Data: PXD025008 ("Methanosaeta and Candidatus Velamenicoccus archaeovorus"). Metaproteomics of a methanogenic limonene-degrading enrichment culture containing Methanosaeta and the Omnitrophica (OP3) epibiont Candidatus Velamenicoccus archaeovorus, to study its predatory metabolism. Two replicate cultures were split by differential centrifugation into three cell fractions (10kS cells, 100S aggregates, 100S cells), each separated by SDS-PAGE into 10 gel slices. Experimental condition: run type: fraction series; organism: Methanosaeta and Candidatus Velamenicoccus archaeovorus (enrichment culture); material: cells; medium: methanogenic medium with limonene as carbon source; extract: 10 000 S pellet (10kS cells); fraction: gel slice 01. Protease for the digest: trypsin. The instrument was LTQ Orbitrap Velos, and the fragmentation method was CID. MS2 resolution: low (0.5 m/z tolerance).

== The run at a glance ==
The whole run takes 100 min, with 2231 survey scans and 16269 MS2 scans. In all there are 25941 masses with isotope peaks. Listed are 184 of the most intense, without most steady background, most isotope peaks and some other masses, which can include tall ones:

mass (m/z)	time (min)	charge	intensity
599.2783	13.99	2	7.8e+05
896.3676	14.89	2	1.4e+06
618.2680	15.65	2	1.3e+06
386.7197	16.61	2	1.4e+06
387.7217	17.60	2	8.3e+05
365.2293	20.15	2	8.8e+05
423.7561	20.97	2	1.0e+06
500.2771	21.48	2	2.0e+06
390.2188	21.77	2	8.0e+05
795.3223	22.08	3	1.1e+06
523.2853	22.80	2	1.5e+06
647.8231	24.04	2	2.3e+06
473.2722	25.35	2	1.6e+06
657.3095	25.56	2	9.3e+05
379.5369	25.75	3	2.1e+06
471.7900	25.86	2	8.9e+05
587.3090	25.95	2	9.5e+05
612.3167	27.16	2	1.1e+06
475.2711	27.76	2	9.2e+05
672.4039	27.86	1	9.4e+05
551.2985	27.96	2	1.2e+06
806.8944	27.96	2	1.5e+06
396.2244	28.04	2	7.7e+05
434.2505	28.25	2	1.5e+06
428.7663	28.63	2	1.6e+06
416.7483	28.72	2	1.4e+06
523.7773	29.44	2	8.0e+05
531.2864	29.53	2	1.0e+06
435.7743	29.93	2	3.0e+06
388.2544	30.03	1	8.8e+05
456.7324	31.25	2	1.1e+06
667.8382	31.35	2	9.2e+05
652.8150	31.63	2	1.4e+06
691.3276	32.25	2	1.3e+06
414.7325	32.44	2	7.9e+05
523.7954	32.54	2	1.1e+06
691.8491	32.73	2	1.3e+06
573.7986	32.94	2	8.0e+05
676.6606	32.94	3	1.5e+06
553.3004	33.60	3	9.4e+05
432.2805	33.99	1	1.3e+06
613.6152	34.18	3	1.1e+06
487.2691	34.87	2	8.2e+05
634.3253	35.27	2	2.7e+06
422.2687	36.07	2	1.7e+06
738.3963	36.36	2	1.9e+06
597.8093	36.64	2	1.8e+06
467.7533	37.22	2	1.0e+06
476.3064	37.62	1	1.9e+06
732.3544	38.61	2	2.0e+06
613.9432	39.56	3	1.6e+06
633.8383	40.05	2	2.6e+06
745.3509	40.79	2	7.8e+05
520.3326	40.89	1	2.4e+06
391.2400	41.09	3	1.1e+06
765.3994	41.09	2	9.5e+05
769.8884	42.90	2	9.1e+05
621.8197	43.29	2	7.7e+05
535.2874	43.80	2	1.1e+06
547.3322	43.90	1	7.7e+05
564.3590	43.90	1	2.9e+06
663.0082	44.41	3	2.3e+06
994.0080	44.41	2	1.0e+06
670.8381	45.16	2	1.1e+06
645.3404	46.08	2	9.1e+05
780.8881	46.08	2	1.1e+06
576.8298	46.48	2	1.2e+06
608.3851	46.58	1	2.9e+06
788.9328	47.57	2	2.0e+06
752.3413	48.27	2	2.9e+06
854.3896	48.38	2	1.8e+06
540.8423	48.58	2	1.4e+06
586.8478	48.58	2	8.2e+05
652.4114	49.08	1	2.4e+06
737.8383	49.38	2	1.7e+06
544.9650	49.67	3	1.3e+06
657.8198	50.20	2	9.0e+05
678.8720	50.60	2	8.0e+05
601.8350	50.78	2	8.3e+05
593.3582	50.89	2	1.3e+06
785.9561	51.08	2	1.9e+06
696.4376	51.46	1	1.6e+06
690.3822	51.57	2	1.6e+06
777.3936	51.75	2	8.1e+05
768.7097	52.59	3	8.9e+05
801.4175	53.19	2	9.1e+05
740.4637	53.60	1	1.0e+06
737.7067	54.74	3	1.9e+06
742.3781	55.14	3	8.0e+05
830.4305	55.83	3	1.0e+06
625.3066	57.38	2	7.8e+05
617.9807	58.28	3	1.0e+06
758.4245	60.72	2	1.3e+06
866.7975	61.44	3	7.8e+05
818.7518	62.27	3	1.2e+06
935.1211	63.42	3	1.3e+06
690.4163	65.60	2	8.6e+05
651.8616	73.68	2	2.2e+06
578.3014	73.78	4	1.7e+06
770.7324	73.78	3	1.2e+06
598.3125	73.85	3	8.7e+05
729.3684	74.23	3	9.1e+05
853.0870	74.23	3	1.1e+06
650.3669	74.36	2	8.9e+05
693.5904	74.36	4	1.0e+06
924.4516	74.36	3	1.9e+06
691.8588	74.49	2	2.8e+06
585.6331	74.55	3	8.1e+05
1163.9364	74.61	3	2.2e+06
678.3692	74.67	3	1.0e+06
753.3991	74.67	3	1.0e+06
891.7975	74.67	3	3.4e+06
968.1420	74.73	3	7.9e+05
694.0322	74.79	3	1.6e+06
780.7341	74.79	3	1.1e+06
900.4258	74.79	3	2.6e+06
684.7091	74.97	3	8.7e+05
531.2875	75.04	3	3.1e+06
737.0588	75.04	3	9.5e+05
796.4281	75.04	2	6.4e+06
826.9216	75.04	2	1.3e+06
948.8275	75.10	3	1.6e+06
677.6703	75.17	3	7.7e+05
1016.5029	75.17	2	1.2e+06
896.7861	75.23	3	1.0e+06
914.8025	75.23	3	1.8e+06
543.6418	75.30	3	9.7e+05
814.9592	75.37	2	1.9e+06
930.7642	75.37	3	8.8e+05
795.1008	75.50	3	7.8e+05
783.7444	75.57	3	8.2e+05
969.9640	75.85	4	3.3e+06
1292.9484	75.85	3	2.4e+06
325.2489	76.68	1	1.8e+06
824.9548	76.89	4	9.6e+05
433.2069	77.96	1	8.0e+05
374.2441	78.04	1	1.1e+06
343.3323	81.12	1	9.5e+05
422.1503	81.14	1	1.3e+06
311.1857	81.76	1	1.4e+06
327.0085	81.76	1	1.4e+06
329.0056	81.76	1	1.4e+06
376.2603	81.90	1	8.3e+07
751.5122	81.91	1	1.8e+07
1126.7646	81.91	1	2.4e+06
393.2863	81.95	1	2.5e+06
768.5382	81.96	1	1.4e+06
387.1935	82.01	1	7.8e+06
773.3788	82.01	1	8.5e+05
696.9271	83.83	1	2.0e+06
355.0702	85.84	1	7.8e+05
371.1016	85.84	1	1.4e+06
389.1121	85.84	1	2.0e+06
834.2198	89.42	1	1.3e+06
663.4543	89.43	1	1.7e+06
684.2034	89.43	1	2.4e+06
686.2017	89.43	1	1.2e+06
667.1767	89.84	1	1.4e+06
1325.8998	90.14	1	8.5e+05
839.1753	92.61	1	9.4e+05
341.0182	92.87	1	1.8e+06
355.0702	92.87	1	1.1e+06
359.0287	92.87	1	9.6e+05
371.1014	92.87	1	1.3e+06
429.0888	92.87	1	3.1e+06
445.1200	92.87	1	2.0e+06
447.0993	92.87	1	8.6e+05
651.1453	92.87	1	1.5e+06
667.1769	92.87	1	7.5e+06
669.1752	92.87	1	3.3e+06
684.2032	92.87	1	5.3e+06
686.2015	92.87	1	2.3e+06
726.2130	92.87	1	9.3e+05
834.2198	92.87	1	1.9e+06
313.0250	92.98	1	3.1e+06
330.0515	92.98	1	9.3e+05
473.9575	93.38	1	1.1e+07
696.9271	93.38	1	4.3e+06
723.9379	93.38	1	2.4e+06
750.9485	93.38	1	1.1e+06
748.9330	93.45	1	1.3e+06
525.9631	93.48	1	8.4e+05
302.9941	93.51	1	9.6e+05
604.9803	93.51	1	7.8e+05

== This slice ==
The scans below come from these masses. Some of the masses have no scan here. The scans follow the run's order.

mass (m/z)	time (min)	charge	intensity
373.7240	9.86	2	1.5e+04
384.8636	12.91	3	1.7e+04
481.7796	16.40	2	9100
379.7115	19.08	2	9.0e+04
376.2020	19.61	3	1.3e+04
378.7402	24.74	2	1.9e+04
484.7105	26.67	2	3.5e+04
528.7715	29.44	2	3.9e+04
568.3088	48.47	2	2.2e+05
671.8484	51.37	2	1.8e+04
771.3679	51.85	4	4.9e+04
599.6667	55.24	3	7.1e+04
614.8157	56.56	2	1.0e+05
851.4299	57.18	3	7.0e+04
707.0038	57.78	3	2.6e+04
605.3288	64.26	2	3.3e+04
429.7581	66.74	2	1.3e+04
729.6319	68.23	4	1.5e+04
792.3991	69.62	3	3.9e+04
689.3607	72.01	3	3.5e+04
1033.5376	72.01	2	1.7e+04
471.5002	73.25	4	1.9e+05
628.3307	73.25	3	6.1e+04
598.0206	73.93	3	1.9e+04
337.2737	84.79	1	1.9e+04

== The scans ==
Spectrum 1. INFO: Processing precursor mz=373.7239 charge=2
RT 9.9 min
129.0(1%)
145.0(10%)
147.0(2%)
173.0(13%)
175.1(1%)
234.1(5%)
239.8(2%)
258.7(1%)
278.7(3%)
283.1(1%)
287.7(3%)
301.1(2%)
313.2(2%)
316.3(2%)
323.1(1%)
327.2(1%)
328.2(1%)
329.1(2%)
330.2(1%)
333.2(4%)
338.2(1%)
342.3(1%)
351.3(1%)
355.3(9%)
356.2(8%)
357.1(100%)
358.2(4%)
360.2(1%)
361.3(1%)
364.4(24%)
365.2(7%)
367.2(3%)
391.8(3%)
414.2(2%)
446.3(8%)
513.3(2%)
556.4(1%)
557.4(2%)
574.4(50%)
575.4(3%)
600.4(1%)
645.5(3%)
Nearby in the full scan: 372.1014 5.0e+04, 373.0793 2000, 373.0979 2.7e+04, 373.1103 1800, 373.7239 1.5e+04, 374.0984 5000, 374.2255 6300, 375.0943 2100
Peak assignments: 574.4 -> y5; 364.4 -> precursor-H2O(2+); 173.0 -> b2; 145.0 -> a2; 446.3 -> y4; 234.1 -> y2; 333.2 -> y3; 645.5 -> y6; 287.7 -> y5(2+); 575.4 -> y5 M+1; 278.7 -> y5-H2O(2+); 513.3 -> b5; 301.1 -> b3; 147.0 -> y1; 414.2 -> b4; 557.4 -> y5-NH3
Possible peptides:
* TAQLVSK (0.99)

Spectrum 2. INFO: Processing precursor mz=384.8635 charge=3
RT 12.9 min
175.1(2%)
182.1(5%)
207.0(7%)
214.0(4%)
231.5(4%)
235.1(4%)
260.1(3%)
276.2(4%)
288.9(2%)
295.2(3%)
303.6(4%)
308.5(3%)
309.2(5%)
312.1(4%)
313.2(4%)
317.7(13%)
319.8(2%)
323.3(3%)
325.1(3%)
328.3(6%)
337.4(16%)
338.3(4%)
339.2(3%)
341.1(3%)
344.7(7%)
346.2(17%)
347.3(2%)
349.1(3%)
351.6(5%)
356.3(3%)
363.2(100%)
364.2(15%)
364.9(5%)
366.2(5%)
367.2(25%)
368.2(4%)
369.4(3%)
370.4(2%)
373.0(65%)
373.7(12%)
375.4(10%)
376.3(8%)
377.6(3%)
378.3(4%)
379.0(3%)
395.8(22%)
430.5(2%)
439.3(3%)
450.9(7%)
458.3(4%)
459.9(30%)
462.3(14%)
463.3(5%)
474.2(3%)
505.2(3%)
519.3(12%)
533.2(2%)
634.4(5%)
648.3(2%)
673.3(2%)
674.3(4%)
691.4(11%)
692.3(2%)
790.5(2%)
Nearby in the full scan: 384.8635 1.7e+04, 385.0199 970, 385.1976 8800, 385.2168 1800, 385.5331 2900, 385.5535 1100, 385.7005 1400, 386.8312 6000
Peak assignments: 363.2 -> y3; 459.9 -> y8(2+); 395.8 -> b7(2+); 346.2 -> b6(2+) or y3-NH3; 337.4 -> b6-H2O(2+); 364.2 -> y3 M+1; 462.3 -> y4; 317.7 -> b5(2+); 519.3 -> y5; 691.4 -> b6; 634.4 -> b5; 463.3 -> y4 M+1; 276.2 -> y2; 235.1 -> b2; 505.2 -> b4; 692.3 -> b6 M+1; 175.1 -> y1; 790.5 -> b7; 648.3 -> y6
Possible peptides:
* SFRNEGVSTR (0.99)

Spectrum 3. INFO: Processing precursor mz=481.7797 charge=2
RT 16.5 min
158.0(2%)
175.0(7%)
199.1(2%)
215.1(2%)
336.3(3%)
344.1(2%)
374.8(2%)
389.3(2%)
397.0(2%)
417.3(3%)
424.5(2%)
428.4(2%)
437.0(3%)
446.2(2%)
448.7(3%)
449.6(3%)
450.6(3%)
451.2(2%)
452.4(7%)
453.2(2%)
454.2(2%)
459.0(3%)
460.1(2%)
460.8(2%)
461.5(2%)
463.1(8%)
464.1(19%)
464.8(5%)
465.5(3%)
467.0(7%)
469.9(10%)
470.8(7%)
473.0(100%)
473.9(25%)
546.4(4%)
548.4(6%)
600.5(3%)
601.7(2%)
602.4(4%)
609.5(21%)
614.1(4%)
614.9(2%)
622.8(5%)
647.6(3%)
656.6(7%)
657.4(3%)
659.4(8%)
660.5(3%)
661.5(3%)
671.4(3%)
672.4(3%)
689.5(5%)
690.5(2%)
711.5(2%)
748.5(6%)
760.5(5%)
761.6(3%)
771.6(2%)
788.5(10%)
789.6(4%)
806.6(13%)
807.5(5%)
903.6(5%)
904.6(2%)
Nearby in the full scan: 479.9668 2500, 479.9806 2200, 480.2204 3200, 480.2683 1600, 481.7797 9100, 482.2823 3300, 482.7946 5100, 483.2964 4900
Peak assignments: 473.0 -> precursor-H2O(2+); 806.6 -> y7; 788.5 -> b7; 659.4 -> y6; 689.5 -> b6; 760.5 -> a7; 807.5 -> y7 M+1; 789.6 -> b7 M+1; 602.4 -> b5; 546.4 -> y5; 671.4 -> b6-H2O; 661.5 -> a6; 660.5 -> y6 M+1; 417.3 -> b3; 389.3 -> a3; 690.5 -> b6 M+1
Possible peptides:
* RFIGQSVR (0.99)

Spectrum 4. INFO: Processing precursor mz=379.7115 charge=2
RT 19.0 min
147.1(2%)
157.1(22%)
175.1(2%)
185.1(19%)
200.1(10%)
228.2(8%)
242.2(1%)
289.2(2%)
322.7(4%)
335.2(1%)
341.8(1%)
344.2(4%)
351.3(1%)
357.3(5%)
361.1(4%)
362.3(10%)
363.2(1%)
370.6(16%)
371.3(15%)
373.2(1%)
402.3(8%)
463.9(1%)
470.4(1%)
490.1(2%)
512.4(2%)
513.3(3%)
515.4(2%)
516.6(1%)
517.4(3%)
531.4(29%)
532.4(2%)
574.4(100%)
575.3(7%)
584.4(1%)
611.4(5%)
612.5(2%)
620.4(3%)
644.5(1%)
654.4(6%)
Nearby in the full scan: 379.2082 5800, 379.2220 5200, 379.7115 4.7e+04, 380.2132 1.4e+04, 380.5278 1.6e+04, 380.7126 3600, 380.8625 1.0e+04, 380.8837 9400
Peak assignments: 574.4 -> y5; 157.1 -> a2 or y1-H2O; 185.1 -> b2; 370.6 -> precursor-H2O(2+); 402.3 -> y3; 575.3 -> y5 M+1; 357.3 -> b4; 344.2 -> y6(2+); 517.4 -> y4; 175.1 -> y1; 289.2 -> y2; 584.4 -> b6
Possible peptides:
* AIGDINR (0.99)

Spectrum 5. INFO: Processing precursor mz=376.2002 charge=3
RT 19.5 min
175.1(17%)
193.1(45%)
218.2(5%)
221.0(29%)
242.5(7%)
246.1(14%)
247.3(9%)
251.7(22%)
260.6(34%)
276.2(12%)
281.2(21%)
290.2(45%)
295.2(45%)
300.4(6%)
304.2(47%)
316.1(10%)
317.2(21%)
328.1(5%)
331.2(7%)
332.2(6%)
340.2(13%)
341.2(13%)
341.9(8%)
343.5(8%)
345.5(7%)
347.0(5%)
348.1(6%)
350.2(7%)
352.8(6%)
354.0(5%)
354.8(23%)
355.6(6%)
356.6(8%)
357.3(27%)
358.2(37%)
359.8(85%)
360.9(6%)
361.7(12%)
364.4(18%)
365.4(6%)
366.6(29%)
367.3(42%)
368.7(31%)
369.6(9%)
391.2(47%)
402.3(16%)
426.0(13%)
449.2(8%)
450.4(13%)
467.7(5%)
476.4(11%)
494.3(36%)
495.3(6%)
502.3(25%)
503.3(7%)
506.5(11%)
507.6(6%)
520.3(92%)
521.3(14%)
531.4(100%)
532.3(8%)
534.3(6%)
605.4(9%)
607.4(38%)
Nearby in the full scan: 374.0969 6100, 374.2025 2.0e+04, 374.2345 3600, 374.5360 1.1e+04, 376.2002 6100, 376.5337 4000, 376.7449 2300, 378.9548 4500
Peak assignments: 520.3 -> y4; 391.2 -> y3; 304.2 -> b6(2+); 607.4 -> b6; 494.3 -> b5; 260.6 -> y4(2+); 368.7 -> b7(2+); 502.3 -> y4-H2O; 317.2 -> y5(2+); 175.1 -> y1; 521.3 -> y4 M+1; 276.2 -> y2; 495.3 -> b5 M+1
Possible peptides:
* VHGVTIEDTR (0.98)

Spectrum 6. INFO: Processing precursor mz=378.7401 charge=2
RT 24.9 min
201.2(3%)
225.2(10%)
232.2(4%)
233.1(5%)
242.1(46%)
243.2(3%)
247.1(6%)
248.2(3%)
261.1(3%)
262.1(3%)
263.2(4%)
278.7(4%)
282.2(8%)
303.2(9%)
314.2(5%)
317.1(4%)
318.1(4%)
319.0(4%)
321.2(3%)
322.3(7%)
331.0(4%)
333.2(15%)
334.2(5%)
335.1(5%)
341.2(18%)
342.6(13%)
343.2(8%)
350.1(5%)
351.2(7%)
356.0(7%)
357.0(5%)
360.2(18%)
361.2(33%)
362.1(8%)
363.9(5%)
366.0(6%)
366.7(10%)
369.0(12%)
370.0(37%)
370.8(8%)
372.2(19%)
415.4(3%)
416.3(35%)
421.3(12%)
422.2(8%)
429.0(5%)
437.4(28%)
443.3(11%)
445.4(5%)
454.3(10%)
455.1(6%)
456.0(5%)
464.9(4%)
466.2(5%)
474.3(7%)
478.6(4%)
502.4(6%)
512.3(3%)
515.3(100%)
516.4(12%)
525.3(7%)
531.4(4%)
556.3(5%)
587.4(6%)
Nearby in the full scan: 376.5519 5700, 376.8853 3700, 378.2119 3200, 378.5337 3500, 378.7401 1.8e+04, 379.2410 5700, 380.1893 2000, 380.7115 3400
Peak assignments: 515.3 -> y5; 242.1 -> b2; 370.0 -> precursor-H2O(2+); 416.3 -> y4; 341.2 -> b3; 516.4 -> y5 M+1; 454.3 -> b4; 225.2 -> b2-NH3; 303.2 -> y3; 525.3 -> b5; 232.2 -> y2
Possible peptides:
* LQVLAGR (0.85)
* other (0.15)

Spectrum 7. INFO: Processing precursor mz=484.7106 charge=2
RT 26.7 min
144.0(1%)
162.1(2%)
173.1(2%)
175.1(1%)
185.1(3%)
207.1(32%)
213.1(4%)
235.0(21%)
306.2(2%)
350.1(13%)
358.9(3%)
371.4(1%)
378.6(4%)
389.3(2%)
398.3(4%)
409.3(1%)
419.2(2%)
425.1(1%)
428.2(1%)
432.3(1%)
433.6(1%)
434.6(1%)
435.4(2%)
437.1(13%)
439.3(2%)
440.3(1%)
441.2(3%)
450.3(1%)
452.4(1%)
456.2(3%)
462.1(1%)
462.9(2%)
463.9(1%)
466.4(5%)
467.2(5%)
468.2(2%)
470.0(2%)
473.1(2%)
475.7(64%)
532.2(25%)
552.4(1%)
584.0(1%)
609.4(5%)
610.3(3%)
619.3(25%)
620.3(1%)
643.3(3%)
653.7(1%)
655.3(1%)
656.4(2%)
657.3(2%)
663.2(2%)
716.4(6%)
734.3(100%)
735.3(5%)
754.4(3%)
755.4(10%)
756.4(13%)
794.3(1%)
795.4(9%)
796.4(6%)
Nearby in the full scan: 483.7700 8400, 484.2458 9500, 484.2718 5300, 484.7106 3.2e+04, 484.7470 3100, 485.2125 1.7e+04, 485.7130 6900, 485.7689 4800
Peak assignments: 734.3 -> y6; 475.7 -> precursor-H2O(2+); 207.1 -> a2; 619.3 -> y5; 532.2 -> y4; 235.0 -> b2; 437.1 -> b4; 350.1 -> b3; 716.4 -> y6-H2O; 735.3 -> y6 M+1; 441.2 -> y7(2+); 419.2 -> b4-H2O; 306.2 -> y2; 620.3 -> y5 M+1
Possible peptides:
* SFDSPEMR (0.99)

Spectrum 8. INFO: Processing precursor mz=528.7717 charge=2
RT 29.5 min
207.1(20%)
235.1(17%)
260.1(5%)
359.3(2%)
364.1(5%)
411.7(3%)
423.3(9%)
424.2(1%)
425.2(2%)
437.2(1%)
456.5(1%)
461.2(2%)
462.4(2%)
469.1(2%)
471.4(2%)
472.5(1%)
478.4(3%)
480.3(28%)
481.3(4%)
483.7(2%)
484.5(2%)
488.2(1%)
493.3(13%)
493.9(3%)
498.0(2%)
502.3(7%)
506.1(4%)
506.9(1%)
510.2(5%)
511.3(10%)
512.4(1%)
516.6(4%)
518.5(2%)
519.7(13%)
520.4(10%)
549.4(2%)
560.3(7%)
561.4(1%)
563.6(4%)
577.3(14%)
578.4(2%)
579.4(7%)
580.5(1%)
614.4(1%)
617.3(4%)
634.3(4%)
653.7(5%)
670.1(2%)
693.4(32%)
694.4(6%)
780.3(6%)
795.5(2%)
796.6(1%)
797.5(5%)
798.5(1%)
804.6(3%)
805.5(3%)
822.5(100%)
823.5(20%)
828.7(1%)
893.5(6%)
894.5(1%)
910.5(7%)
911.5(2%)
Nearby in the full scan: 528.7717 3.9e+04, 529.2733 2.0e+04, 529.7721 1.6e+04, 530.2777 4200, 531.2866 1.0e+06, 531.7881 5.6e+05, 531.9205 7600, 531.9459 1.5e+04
Peak assignments: 822.5 -> y7; 693.4 -> y6; 480.3 -> y4; 823.5 -> y7 M+1; 207.1 -> a2; 235.1 -> b2; 577.3 -> b5; 519.7 -> precursor-H2O(2+); 493.3 -> y8(2+); 423.3 -> y3; 910.5 -> b8; 579.4 -> y5; 560.3 -> b5-NH3; 780.3 -> b7-NH3; 694.4 -> y6 M+1; 893.5 -> b8-NH3; 260.1 -> y2; 364.1 -> b3; 797.5 -> b7; 617.3 -> b6-NH3; 481.3 -> y4 M+1; 634.3 -> b6; 804.6 -> y7-H2O; 478.4 -> b4; 578.4 -> b5 M+1; 911.5 -> b8 M+1; 894.5 -> b8-NH3 M+1; 580.5 -> y5 M+1; 798.5 -> b7 M+1; 424.2 -> y3 M+1
Possible peptides:
* AYENVGYIK (0.99)

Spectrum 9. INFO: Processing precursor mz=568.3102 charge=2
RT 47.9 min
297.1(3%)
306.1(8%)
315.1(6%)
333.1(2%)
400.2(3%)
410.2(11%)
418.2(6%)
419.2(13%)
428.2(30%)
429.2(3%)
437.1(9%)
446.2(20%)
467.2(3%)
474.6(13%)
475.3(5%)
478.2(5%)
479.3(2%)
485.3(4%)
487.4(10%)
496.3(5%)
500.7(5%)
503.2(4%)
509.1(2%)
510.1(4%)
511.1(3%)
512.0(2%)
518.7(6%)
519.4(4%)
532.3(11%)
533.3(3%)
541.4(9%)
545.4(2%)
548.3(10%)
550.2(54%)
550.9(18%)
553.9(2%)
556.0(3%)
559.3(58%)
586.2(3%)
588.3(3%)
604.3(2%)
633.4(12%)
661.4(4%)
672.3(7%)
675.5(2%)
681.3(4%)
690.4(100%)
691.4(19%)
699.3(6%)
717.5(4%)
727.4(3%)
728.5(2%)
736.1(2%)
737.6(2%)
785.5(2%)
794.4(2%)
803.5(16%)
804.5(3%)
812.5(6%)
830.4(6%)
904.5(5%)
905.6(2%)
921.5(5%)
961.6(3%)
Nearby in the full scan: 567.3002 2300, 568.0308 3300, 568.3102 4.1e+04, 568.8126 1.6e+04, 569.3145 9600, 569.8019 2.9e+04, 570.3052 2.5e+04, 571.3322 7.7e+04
Peak assignments: 690.4 -> y6; 559.3 -> precursor-H2O(2+); 428.2 -> b5-H2O; 446.2 -> b5; 691.4 -> y6 M+1; 803.5 -> y7; 419.2 -> y3; 633.4 -> y5; 532.3 -> y4; 487.4 -> y9-H2O(2+); 306.1 -> y2; 672.3 -> y6-H2O; 315.1 -> b4-H2O; 699.3 -> b8-H2O; 418.2 -> a5; 812.5 -> b9-H2O; 830.4 -> b9; 904.5 -> y8; 475.3 -> a6; 485.3 -> b6-H2O; 503.2 -> b6; 717.5 -> b8; 586.2 -> b7-H2O; 804.5 -> y7 M+1; 429.2 -> b5-H2O M+1; 961.6 -> b10; 533.3 -> y4 M+1; 604.3 -> b7; 905.6 -> y8 M+1; 785.5 -> y7-H2O; 333.1 -> b4
Possible peptides:
* SGSTIGTLLMR (0.99)

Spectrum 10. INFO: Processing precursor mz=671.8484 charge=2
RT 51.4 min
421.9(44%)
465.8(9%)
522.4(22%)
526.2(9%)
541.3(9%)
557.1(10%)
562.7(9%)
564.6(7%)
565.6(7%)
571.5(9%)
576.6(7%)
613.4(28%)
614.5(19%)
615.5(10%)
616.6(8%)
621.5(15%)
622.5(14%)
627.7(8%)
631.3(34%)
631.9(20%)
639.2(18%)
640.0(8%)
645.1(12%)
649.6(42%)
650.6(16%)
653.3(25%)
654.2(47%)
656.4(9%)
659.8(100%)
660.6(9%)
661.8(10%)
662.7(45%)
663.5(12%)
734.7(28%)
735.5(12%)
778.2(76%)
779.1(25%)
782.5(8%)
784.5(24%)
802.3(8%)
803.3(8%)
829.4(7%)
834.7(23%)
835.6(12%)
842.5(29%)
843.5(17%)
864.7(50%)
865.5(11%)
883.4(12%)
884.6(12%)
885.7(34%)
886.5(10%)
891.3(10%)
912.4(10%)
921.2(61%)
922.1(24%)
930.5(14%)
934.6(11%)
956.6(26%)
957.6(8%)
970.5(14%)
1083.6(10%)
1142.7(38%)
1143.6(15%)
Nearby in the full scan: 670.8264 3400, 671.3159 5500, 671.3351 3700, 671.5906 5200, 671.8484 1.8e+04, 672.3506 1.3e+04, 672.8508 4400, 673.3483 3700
Peak assignments: 662.7 -> precursor-H2O(2+); 1142.7 -> y10; 885.7 -> y7; 956.6 -> y8; 784.5 -> y6; 522.4 -> y4; 1143.6 -> y10 M+1; 621.5 -> y5; 886.5 -> y7 M+1; 1083.6 -> b10; 541.3 -> b6-H2O; 957.6 -> y8 M+1
Possible peptides:
* VTGEATYVFDLK (0.99)

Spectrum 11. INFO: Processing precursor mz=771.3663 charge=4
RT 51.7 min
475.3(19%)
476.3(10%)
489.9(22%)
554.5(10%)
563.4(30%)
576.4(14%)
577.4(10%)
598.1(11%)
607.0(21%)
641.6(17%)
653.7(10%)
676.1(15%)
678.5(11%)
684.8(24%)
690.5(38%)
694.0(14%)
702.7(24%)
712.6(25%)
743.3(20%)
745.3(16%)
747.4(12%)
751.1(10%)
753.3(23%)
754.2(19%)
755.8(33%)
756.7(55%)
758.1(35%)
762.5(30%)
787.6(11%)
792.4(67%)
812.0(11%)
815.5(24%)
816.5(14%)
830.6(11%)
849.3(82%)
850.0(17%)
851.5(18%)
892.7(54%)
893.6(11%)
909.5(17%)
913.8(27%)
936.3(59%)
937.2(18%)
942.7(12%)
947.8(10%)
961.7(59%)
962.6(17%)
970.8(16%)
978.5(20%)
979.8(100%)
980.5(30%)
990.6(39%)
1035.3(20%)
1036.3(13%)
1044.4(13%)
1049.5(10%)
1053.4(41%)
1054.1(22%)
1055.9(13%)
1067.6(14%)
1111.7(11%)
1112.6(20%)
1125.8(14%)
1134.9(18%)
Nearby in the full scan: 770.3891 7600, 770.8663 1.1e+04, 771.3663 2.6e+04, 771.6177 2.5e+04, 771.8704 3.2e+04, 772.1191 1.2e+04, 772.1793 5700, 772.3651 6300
Peak assignments: 979.8 -> y18(2+) or b26(3+); 849.3 -> y15(2+); 936.3 -> y17(2+); 756.7 -> b19(3+) or y20(3+); 892.7 -> y16(2+); 1053.4 -> y19(2+); 990.6 -> y26(3+); 755.8 -> y14(2+); 563.4 -> b9(2+); 712.6 -> y13(2+); 815.5 -> b7; 489.9 -> b8(2+); 607.0 -> b10(2+); 978.5 -> b8; 694.0 -> b12(2+); 830.6 -> b14(2+)
Possible peptides:
* NRDVDSQYFSSSWSNENHITTVGITPK (0.90)

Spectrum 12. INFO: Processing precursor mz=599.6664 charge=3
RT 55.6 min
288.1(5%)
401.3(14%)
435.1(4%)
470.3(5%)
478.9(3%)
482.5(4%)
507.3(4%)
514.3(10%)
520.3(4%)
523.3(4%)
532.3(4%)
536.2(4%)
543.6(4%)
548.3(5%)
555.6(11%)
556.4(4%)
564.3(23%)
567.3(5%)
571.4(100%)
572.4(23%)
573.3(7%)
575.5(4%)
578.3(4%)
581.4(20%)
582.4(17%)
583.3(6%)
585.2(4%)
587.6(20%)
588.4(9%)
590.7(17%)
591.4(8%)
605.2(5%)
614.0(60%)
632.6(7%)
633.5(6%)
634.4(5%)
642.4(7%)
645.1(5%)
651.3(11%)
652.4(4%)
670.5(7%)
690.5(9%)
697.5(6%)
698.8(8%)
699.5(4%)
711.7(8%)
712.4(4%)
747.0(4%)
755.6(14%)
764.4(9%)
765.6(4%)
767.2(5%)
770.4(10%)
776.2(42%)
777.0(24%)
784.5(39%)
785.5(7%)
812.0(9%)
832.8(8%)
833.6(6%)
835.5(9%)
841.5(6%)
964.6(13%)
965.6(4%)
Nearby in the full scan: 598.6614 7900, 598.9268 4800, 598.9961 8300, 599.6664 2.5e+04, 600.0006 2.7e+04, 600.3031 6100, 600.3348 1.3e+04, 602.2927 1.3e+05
Peak assignments: 571.4 -> y5; 614.0 -> b12(2+); 784.5 -> y7; 564.3 -> b11(2+); 572.4 -> y5 M+1; 401.3 -> y3; 755.6 -> b15(2+); 770.4 -> b7; 514.3 -> y4 or y10(2+); 812.0 -> b16(2+); 698.8 -> b14(2+); 670.5 -> y6; 785.5 -> y7 M+1; 841.5 -> b8; 288.1 -> y2; 470.3 -> b4; 567.3 -> b5-H2O; 507.3 -> b10(2+); 578.3 -> y11(2+); 585.2 -> b5; 478.9 -> y9(2+)
Possible peptides:
* KLLDDGQAGDNVGLLLR (0.99)

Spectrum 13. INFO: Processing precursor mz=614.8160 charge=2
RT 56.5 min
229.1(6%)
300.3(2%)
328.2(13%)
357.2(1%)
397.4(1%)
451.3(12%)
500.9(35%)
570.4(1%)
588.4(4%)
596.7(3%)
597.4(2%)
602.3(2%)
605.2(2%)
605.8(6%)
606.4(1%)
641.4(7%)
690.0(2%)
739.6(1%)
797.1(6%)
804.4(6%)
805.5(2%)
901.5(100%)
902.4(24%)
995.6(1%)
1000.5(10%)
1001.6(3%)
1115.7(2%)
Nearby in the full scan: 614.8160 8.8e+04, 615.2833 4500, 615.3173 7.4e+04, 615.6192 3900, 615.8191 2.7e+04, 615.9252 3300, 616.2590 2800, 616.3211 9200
Peak assignments: 901.5 -> y7; 500.9 -> y8(2+); 902.4 -> y7 M+1; 328.2 -> b3; 451.3 -> y7(2+); 1000.5 -> y8; 641.4 -> y5; 605.8 -> precursor-H2O(2+); 229.1 -> b2; 588.4 -> b5; 1001.6 -> y8 M+1; 1115.7 -> y9; 300.3 -> a3; 995.6 -> b8; 570.4 -> b5-H2O
Possible peptides:
* IDVPYPFYSK (0.99)

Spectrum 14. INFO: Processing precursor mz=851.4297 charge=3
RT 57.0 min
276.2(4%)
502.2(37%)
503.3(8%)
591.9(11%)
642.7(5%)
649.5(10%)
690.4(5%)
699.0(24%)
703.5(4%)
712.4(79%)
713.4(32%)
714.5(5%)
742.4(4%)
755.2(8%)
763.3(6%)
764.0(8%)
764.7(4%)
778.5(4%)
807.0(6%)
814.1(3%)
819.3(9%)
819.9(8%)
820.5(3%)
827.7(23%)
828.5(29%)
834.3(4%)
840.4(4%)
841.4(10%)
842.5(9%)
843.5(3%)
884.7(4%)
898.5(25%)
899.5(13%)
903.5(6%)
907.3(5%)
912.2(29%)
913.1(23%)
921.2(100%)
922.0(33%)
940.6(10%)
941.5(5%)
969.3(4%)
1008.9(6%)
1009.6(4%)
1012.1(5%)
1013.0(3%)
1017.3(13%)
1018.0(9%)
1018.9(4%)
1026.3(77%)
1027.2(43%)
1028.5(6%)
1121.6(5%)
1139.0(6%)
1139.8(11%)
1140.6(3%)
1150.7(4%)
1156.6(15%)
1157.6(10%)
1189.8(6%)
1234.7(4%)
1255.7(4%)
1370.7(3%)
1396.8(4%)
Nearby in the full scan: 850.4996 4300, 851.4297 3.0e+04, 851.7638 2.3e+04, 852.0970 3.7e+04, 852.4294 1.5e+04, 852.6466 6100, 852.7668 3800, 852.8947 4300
Peak assignments: 921.2 -> b18(2+); 712.4 -> y6; 1026.3 -> b20(2+); 502.2 -> y4; 713.4 -> y6 M+1; 912.2 -> b18-H2O(2+); 898.5 -> y8; 699.0 -> b14(2+); 827.7 -> b16(2+) or b8; 1156.6 -> y10; 899.5 -> y8 M+1; 591.9 -> b12(2+); 940.6 -> b9; 841.4 -> y7; 649.5 -> b13(2+); 1157.6 -> y10 M+1; 819.3 -> b16-H2O(2+) or b16-NH3(2+); 503.3 -> y4 M+1; 763.3 -> b15(2+); 807.0 -> y15(2+); 1139.0 -> b22(2+); 941.5 -> b9 M+1; 1396.8 -> b14; 778.5 -> y14(2+); 1255.7 -> y11; 276.2 -> y2; 1009.6 -> y9-H2O; 1370.7 -> y12
Possible peptides:
* RPNFAAGLLGNADVEEGEPLPETR (0.99)

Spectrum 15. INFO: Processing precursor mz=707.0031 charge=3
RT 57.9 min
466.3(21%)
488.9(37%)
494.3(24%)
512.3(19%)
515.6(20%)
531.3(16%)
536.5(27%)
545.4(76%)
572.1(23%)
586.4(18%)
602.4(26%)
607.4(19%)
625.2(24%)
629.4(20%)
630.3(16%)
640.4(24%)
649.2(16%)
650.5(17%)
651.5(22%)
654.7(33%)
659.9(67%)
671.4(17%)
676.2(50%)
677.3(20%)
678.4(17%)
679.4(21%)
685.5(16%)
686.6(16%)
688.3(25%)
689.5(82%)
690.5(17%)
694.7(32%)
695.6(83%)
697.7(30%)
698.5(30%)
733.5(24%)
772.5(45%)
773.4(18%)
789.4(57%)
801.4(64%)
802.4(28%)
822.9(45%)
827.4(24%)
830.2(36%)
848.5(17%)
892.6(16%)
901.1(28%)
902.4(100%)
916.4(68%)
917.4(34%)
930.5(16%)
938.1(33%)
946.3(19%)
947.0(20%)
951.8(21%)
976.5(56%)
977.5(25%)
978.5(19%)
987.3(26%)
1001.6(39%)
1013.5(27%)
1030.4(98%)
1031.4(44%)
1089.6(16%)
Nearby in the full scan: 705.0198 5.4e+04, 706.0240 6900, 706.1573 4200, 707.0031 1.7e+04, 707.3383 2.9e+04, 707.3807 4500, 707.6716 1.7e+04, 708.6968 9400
Peak assignments: 1030.4 -> y9; 545.4 -> b9(2+); 916.4 -> y8; 659.9 -> b11(2+); 801.4 -> y7; 976.5 -> b8; 1031.4 -> y9 M+1; 488.9 -> b8(2+); 917.4 -> y8 M+1; 901.1 -> b15(2+); 802.4 -> y7 M+1; 987.3 -> b17(2+); 602.4 -> b10(2+); 688.3 -> b12(2+); 977.5 -> b8 M+1; 733.5 -> b6; 827.4 -> b14(2+); 466.3 -> y4; 951.8 -> b16(2+); 629.4 -> y5; 515.6 -> y9(2+); 586.4 -> b5; 848.5 -> b7; 1089.6 -> b9
Possible peptides:
* NIKETFDQLNDGDYFTAK (0.99)

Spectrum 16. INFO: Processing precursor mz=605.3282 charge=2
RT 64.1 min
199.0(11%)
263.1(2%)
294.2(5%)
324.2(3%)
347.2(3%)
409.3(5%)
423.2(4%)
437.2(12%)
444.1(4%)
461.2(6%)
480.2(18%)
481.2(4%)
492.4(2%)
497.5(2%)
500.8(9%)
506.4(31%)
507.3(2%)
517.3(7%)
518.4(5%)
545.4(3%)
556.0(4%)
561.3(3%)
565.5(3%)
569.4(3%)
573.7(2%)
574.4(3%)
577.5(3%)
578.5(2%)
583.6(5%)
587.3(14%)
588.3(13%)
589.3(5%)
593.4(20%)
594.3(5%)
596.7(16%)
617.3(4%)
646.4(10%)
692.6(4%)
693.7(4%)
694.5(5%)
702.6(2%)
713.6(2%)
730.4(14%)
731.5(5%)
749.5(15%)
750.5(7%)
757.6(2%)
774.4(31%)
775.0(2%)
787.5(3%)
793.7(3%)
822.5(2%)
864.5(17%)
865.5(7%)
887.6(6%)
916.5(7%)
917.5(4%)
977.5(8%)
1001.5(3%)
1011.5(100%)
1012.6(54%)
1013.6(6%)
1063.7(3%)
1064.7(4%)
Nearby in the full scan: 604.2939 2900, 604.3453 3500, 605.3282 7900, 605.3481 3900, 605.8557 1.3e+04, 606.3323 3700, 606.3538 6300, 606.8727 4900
Peak assignments: 1011.5 -> y9; 1012.6 -> y9 M+1; 506.4 -> y9(2+); 593.4 -> y5; 480.2 -> y4; 864.5 -> y8; 749.5 -> y7; 730.4 -> b7; 199.0 -> b2; 750.5 -> y7 M+1; 916.5 -> b9; 865.5 -> y8 M+1; 461.2 -> b4; 294.2 -> y2; 594.3 -> y5 M+1; 917.5 -> b9 M+1; 423.2 -> y3; 481.2 -> y4 M+1; 617.3 -> b6; 787.5 -> b8
Possible peptides:
* VVFDGVLGEFK (0.99)

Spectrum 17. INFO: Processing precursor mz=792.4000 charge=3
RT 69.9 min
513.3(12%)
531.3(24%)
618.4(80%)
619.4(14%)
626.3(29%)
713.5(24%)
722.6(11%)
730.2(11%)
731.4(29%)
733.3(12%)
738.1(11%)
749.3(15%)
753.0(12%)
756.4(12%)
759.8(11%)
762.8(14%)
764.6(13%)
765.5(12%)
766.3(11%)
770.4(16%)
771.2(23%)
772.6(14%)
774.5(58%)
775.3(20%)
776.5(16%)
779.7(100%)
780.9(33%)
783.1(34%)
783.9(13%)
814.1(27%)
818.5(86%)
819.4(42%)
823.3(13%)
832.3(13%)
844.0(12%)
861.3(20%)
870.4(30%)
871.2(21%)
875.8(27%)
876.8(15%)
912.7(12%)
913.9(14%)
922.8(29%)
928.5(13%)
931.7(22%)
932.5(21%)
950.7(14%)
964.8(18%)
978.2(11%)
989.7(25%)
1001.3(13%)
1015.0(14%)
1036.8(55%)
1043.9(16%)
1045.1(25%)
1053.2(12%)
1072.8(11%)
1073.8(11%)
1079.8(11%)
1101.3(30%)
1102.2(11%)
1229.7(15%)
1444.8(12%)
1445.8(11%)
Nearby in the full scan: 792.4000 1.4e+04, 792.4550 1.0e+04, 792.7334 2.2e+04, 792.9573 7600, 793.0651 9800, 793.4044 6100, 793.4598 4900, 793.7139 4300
Peak assignments: 779.7 -> b14(2+); 818.5 -> y7; 618.4 -> y5; 1036.8 -> b19(2+); 819.4 -> y7 M+1; 1101.3 -> b20(2+); 870.4 -> b16-H2O(2+); 731.4 -> y6; 626.3 -> b6; 814.1 -> b15-H2O(2+); 989.7 -> y17(2+); 531.3 -> y4; 931.7 -> y8; 770.4 -> b14-H2O(2+); 1229.7 -> b11; 619.4 -> y5 M+1; 928.5 -> b9; 1444.8 -> b13; 1445.8 -> b13 M+1
Possible peptides:
* VNAIDLSNTDWSQISLSQVER (0.99)

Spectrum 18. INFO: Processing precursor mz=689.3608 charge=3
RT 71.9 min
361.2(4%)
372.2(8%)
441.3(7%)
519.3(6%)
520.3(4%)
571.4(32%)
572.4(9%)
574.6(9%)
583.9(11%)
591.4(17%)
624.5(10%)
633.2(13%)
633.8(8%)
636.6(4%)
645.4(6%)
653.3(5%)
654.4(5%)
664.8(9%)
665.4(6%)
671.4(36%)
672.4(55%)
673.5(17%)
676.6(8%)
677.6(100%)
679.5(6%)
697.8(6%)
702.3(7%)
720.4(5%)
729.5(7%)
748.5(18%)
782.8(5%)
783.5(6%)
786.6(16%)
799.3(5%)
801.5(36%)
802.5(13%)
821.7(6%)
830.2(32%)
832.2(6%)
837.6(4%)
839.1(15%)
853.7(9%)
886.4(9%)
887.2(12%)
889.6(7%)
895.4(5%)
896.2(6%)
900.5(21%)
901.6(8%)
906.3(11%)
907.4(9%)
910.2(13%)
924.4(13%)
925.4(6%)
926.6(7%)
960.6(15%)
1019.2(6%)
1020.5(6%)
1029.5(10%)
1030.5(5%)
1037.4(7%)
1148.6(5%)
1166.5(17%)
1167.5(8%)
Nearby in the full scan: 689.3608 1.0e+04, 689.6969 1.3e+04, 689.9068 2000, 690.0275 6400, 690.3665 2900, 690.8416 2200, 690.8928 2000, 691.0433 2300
Peak assignments: 672.4 -> y6; 801.5 -> y7; 830.2 -> y15-H2O(2+); 571.4 -> y5; 900.5 -> y8; 748.5 -> b13(2+); 1166.5 -> b10; 673.5 -> y6 M+1; 786.6 -> y14-H2O(2+); 839.1 -> y15(2+); 910.2 -> b16(2+); 802.5 -> y7 M+1; 633.2 -> b11(2+); 924.4 -> b8; 583.9 -> b10(2+); 624.5 -> b11-H2O(2+); 1029.5 -> y9; 572.4 -> y5 M+1; 853.7 -> b15(2+); 901.6 -> y8 M+1; 1167.5 -> b10 M+1; 372.2 -> b3-H2O; 1037.4 -> b9; 702.3 -> b6-H2O; 645.4 -> y11(2+); 697.8 -> b12(2+); 925.4 -> b8 M+1; 519.3 -> b9(2+); 783.5 -> y7-H2O; 720.4 -> b6; 895.4 -> y16(2+); 1030.5 -> y9 M+1; 361.2 -> y3
Possible peptides:
* EFLSNEGFIEVETPILTK (0.99)

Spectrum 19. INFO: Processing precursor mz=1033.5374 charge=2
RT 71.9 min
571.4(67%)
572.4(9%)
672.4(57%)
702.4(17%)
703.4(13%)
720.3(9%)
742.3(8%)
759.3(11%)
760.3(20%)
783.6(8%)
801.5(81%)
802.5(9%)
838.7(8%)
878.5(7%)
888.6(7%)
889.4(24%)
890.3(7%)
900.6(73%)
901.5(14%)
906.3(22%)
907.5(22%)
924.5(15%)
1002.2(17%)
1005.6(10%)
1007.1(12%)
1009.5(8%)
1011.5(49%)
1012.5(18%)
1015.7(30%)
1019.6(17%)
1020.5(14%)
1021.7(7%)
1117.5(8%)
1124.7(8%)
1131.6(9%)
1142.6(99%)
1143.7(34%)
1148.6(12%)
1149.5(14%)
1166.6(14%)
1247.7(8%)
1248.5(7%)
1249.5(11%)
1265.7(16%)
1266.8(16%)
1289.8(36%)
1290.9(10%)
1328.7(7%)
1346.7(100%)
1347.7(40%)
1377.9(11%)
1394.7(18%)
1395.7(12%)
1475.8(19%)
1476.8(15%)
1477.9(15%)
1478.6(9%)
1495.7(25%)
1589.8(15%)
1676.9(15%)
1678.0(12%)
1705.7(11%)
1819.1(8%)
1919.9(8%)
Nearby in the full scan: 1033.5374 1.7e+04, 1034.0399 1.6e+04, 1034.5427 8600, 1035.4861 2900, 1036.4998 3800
The same neutral mass as scan 18, at another charge and at about the same time. The peaks in common include scan 18's b6, b8, b10, y5, y6, y7, y8 and y15(2+).
Peak assignments: 1346.7 -> y12; 1142.6 -> y10; 801.5 -> y7; 900.6 -> y8; 571.4 -> y5; 672.4 -> y6; 1347.7 -> y12 M+1; 1289.8 -> y11; 1143.7 -> y10 M+1; 1495.7 -> b13; 907.5 -> b8-NH3; 906.3 -> b8-H2O; 760.3 -> b7-NH3; 1475.8 -> y13; 1394.7 -> b12; 702.4 -> b6-H2O; 1265.7 -> b11; 1266.8 -> b11 M+1; 1589.8 -> y14; 1476.8 -> y13 M+1; 924.5 -> b8; 1676.9 -> y15; 901.5 -> y8 M+1; 1166.6 -> b10; 1149.5 -> b10-NH3; 1678.0 -> y15 M+1; 1395.7 -> b12 M+1; 1148.6 -> b10-H2O; 1705.7 -> b15; 759.3 -> b7-H2O; 1290.9 -> y11 M+1; 720.3 -> b6; 572.4 -> y5 M+1; 802.5 -> y7 M+1; 1247.7 -> b11-H2O; 1124.7 -> y10-H2O; 838.7 -> y15(2+); 1919.9 -> b17; 1009.5 -> a9; 1328.7 -> y12-H2O
Possible peptides:
* EFLSNEGFIEVETPILTK (0.99)

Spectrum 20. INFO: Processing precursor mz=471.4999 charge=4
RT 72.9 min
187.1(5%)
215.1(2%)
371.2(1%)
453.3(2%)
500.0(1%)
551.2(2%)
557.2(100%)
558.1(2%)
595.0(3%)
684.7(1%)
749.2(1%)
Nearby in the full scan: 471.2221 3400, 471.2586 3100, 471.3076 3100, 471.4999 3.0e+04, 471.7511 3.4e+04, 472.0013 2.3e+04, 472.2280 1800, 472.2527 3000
Peak assignments: 557.2 -> y14(3+); 187.1 -> a2; 595.0 -> y15(3+); 215.1 -> b2
Possible peptides:
* TIGDEFIKVFEEEAKK (0.90)

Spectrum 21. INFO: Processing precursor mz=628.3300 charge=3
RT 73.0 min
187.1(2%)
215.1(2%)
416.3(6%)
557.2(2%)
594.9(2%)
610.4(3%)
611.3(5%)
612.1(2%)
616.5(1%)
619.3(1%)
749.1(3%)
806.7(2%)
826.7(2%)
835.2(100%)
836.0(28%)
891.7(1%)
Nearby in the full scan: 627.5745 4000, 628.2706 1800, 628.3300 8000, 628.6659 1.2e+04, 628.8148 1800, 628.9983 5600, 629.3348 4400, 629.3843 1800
Peak assignments: 835.2 -> y14(2+); 611.3 -> y10(2+); 749.1 -> y12(2+); 187.1 -> a2; 594.9 -> y15(3+)
Possible peptides:
* TIGDEFIKVFEEEAKK (0.90)

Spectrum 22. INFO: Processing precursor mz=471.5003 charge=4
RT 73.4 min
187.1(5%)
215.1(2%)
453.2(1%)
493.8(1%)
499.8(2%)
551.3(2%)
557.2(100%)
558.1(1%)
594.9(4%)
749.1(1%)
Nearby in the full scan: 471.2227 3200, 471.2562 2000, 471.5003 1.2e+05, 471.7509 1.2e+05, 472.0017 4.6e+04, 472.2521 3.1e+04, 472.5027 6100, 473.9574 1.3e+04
The same precursor as scan 20 and at about the same time. Recurring here: scan 20's b2, y14(3+) and y15(3+).
Peak assignments: 557.2 -> y14(3+); 187.1 -> a2; 594.9 -> y15(3+); 215.1 -> b2
Possible peptides:
* TIGDEFIKVFEEEAKK (0.90)

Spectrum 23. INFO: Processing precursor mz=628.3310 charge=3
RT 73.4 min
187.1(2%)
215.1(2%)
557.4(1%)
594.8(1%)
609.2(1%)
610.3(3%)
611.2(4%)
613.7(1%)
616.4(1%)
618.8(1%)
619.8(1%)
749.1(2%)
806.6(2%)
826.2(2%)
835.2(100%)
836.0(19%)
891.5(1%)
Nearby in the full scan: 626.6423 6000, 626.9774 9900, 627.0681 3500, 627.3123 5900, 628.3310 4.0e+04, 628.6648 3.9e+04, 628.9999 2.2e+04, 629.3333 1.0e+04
Same precursor as scan 21 and at about the same time. The peaks in common include that scan's y10(2+), y12(2+) and y14(2+).
Peak assignments: 835.2 -> y14(2+); 611.2 -> y10(2+); 187.1 -> a2; 749.1 -> y12(2+); 806.6 -> y13(2+); 215.1 -> b2
Possible peptides:
* TIGDEFIKVFEEEAKK (0.90)

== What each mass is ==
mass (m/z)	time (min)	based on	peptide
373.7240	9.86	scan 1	TAQLVSK
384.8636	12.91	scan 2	SFRNEGVSTR
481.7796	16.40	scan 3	RFIGQSVR
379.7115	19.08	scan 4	AIGDINR
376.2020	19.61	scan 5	VHGVTIEDTR
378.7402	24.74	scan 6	LQVLAGR
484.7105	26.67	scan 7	SFDSPEMR
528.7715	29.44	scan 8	AYENVGYIK
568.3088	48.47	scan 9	SGSTIGTLLMR
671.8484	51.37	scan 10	VTGEATYVFDLK
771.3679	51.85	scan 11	NRDVDSQYFSSSWSNENHITTVGITPK
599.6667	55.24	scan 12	KLLDDGQAGDNVGLLLR
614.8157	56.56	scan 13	IDVPYPFYSK
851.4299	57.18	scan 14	RPNFAAGLLGNADVEEGEPLPETR
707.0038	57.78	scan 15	NIKETFDQLNDGDYFTAK
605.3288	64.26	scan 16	VVFDGVLGEFK
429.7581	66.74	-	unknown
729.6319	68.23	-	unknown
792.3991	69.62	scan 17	VNAIDLSNTDWSQISLSQVER
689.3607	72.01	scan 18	EFLSNEGFIEVETPILTK
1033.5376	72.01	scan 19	EFLSNEGFIEVETPILTK
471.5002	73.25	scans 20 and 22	TIGDEFIKVFEEEAKK
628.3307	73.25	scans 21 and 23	TIGDEFIKVFEEEAKK
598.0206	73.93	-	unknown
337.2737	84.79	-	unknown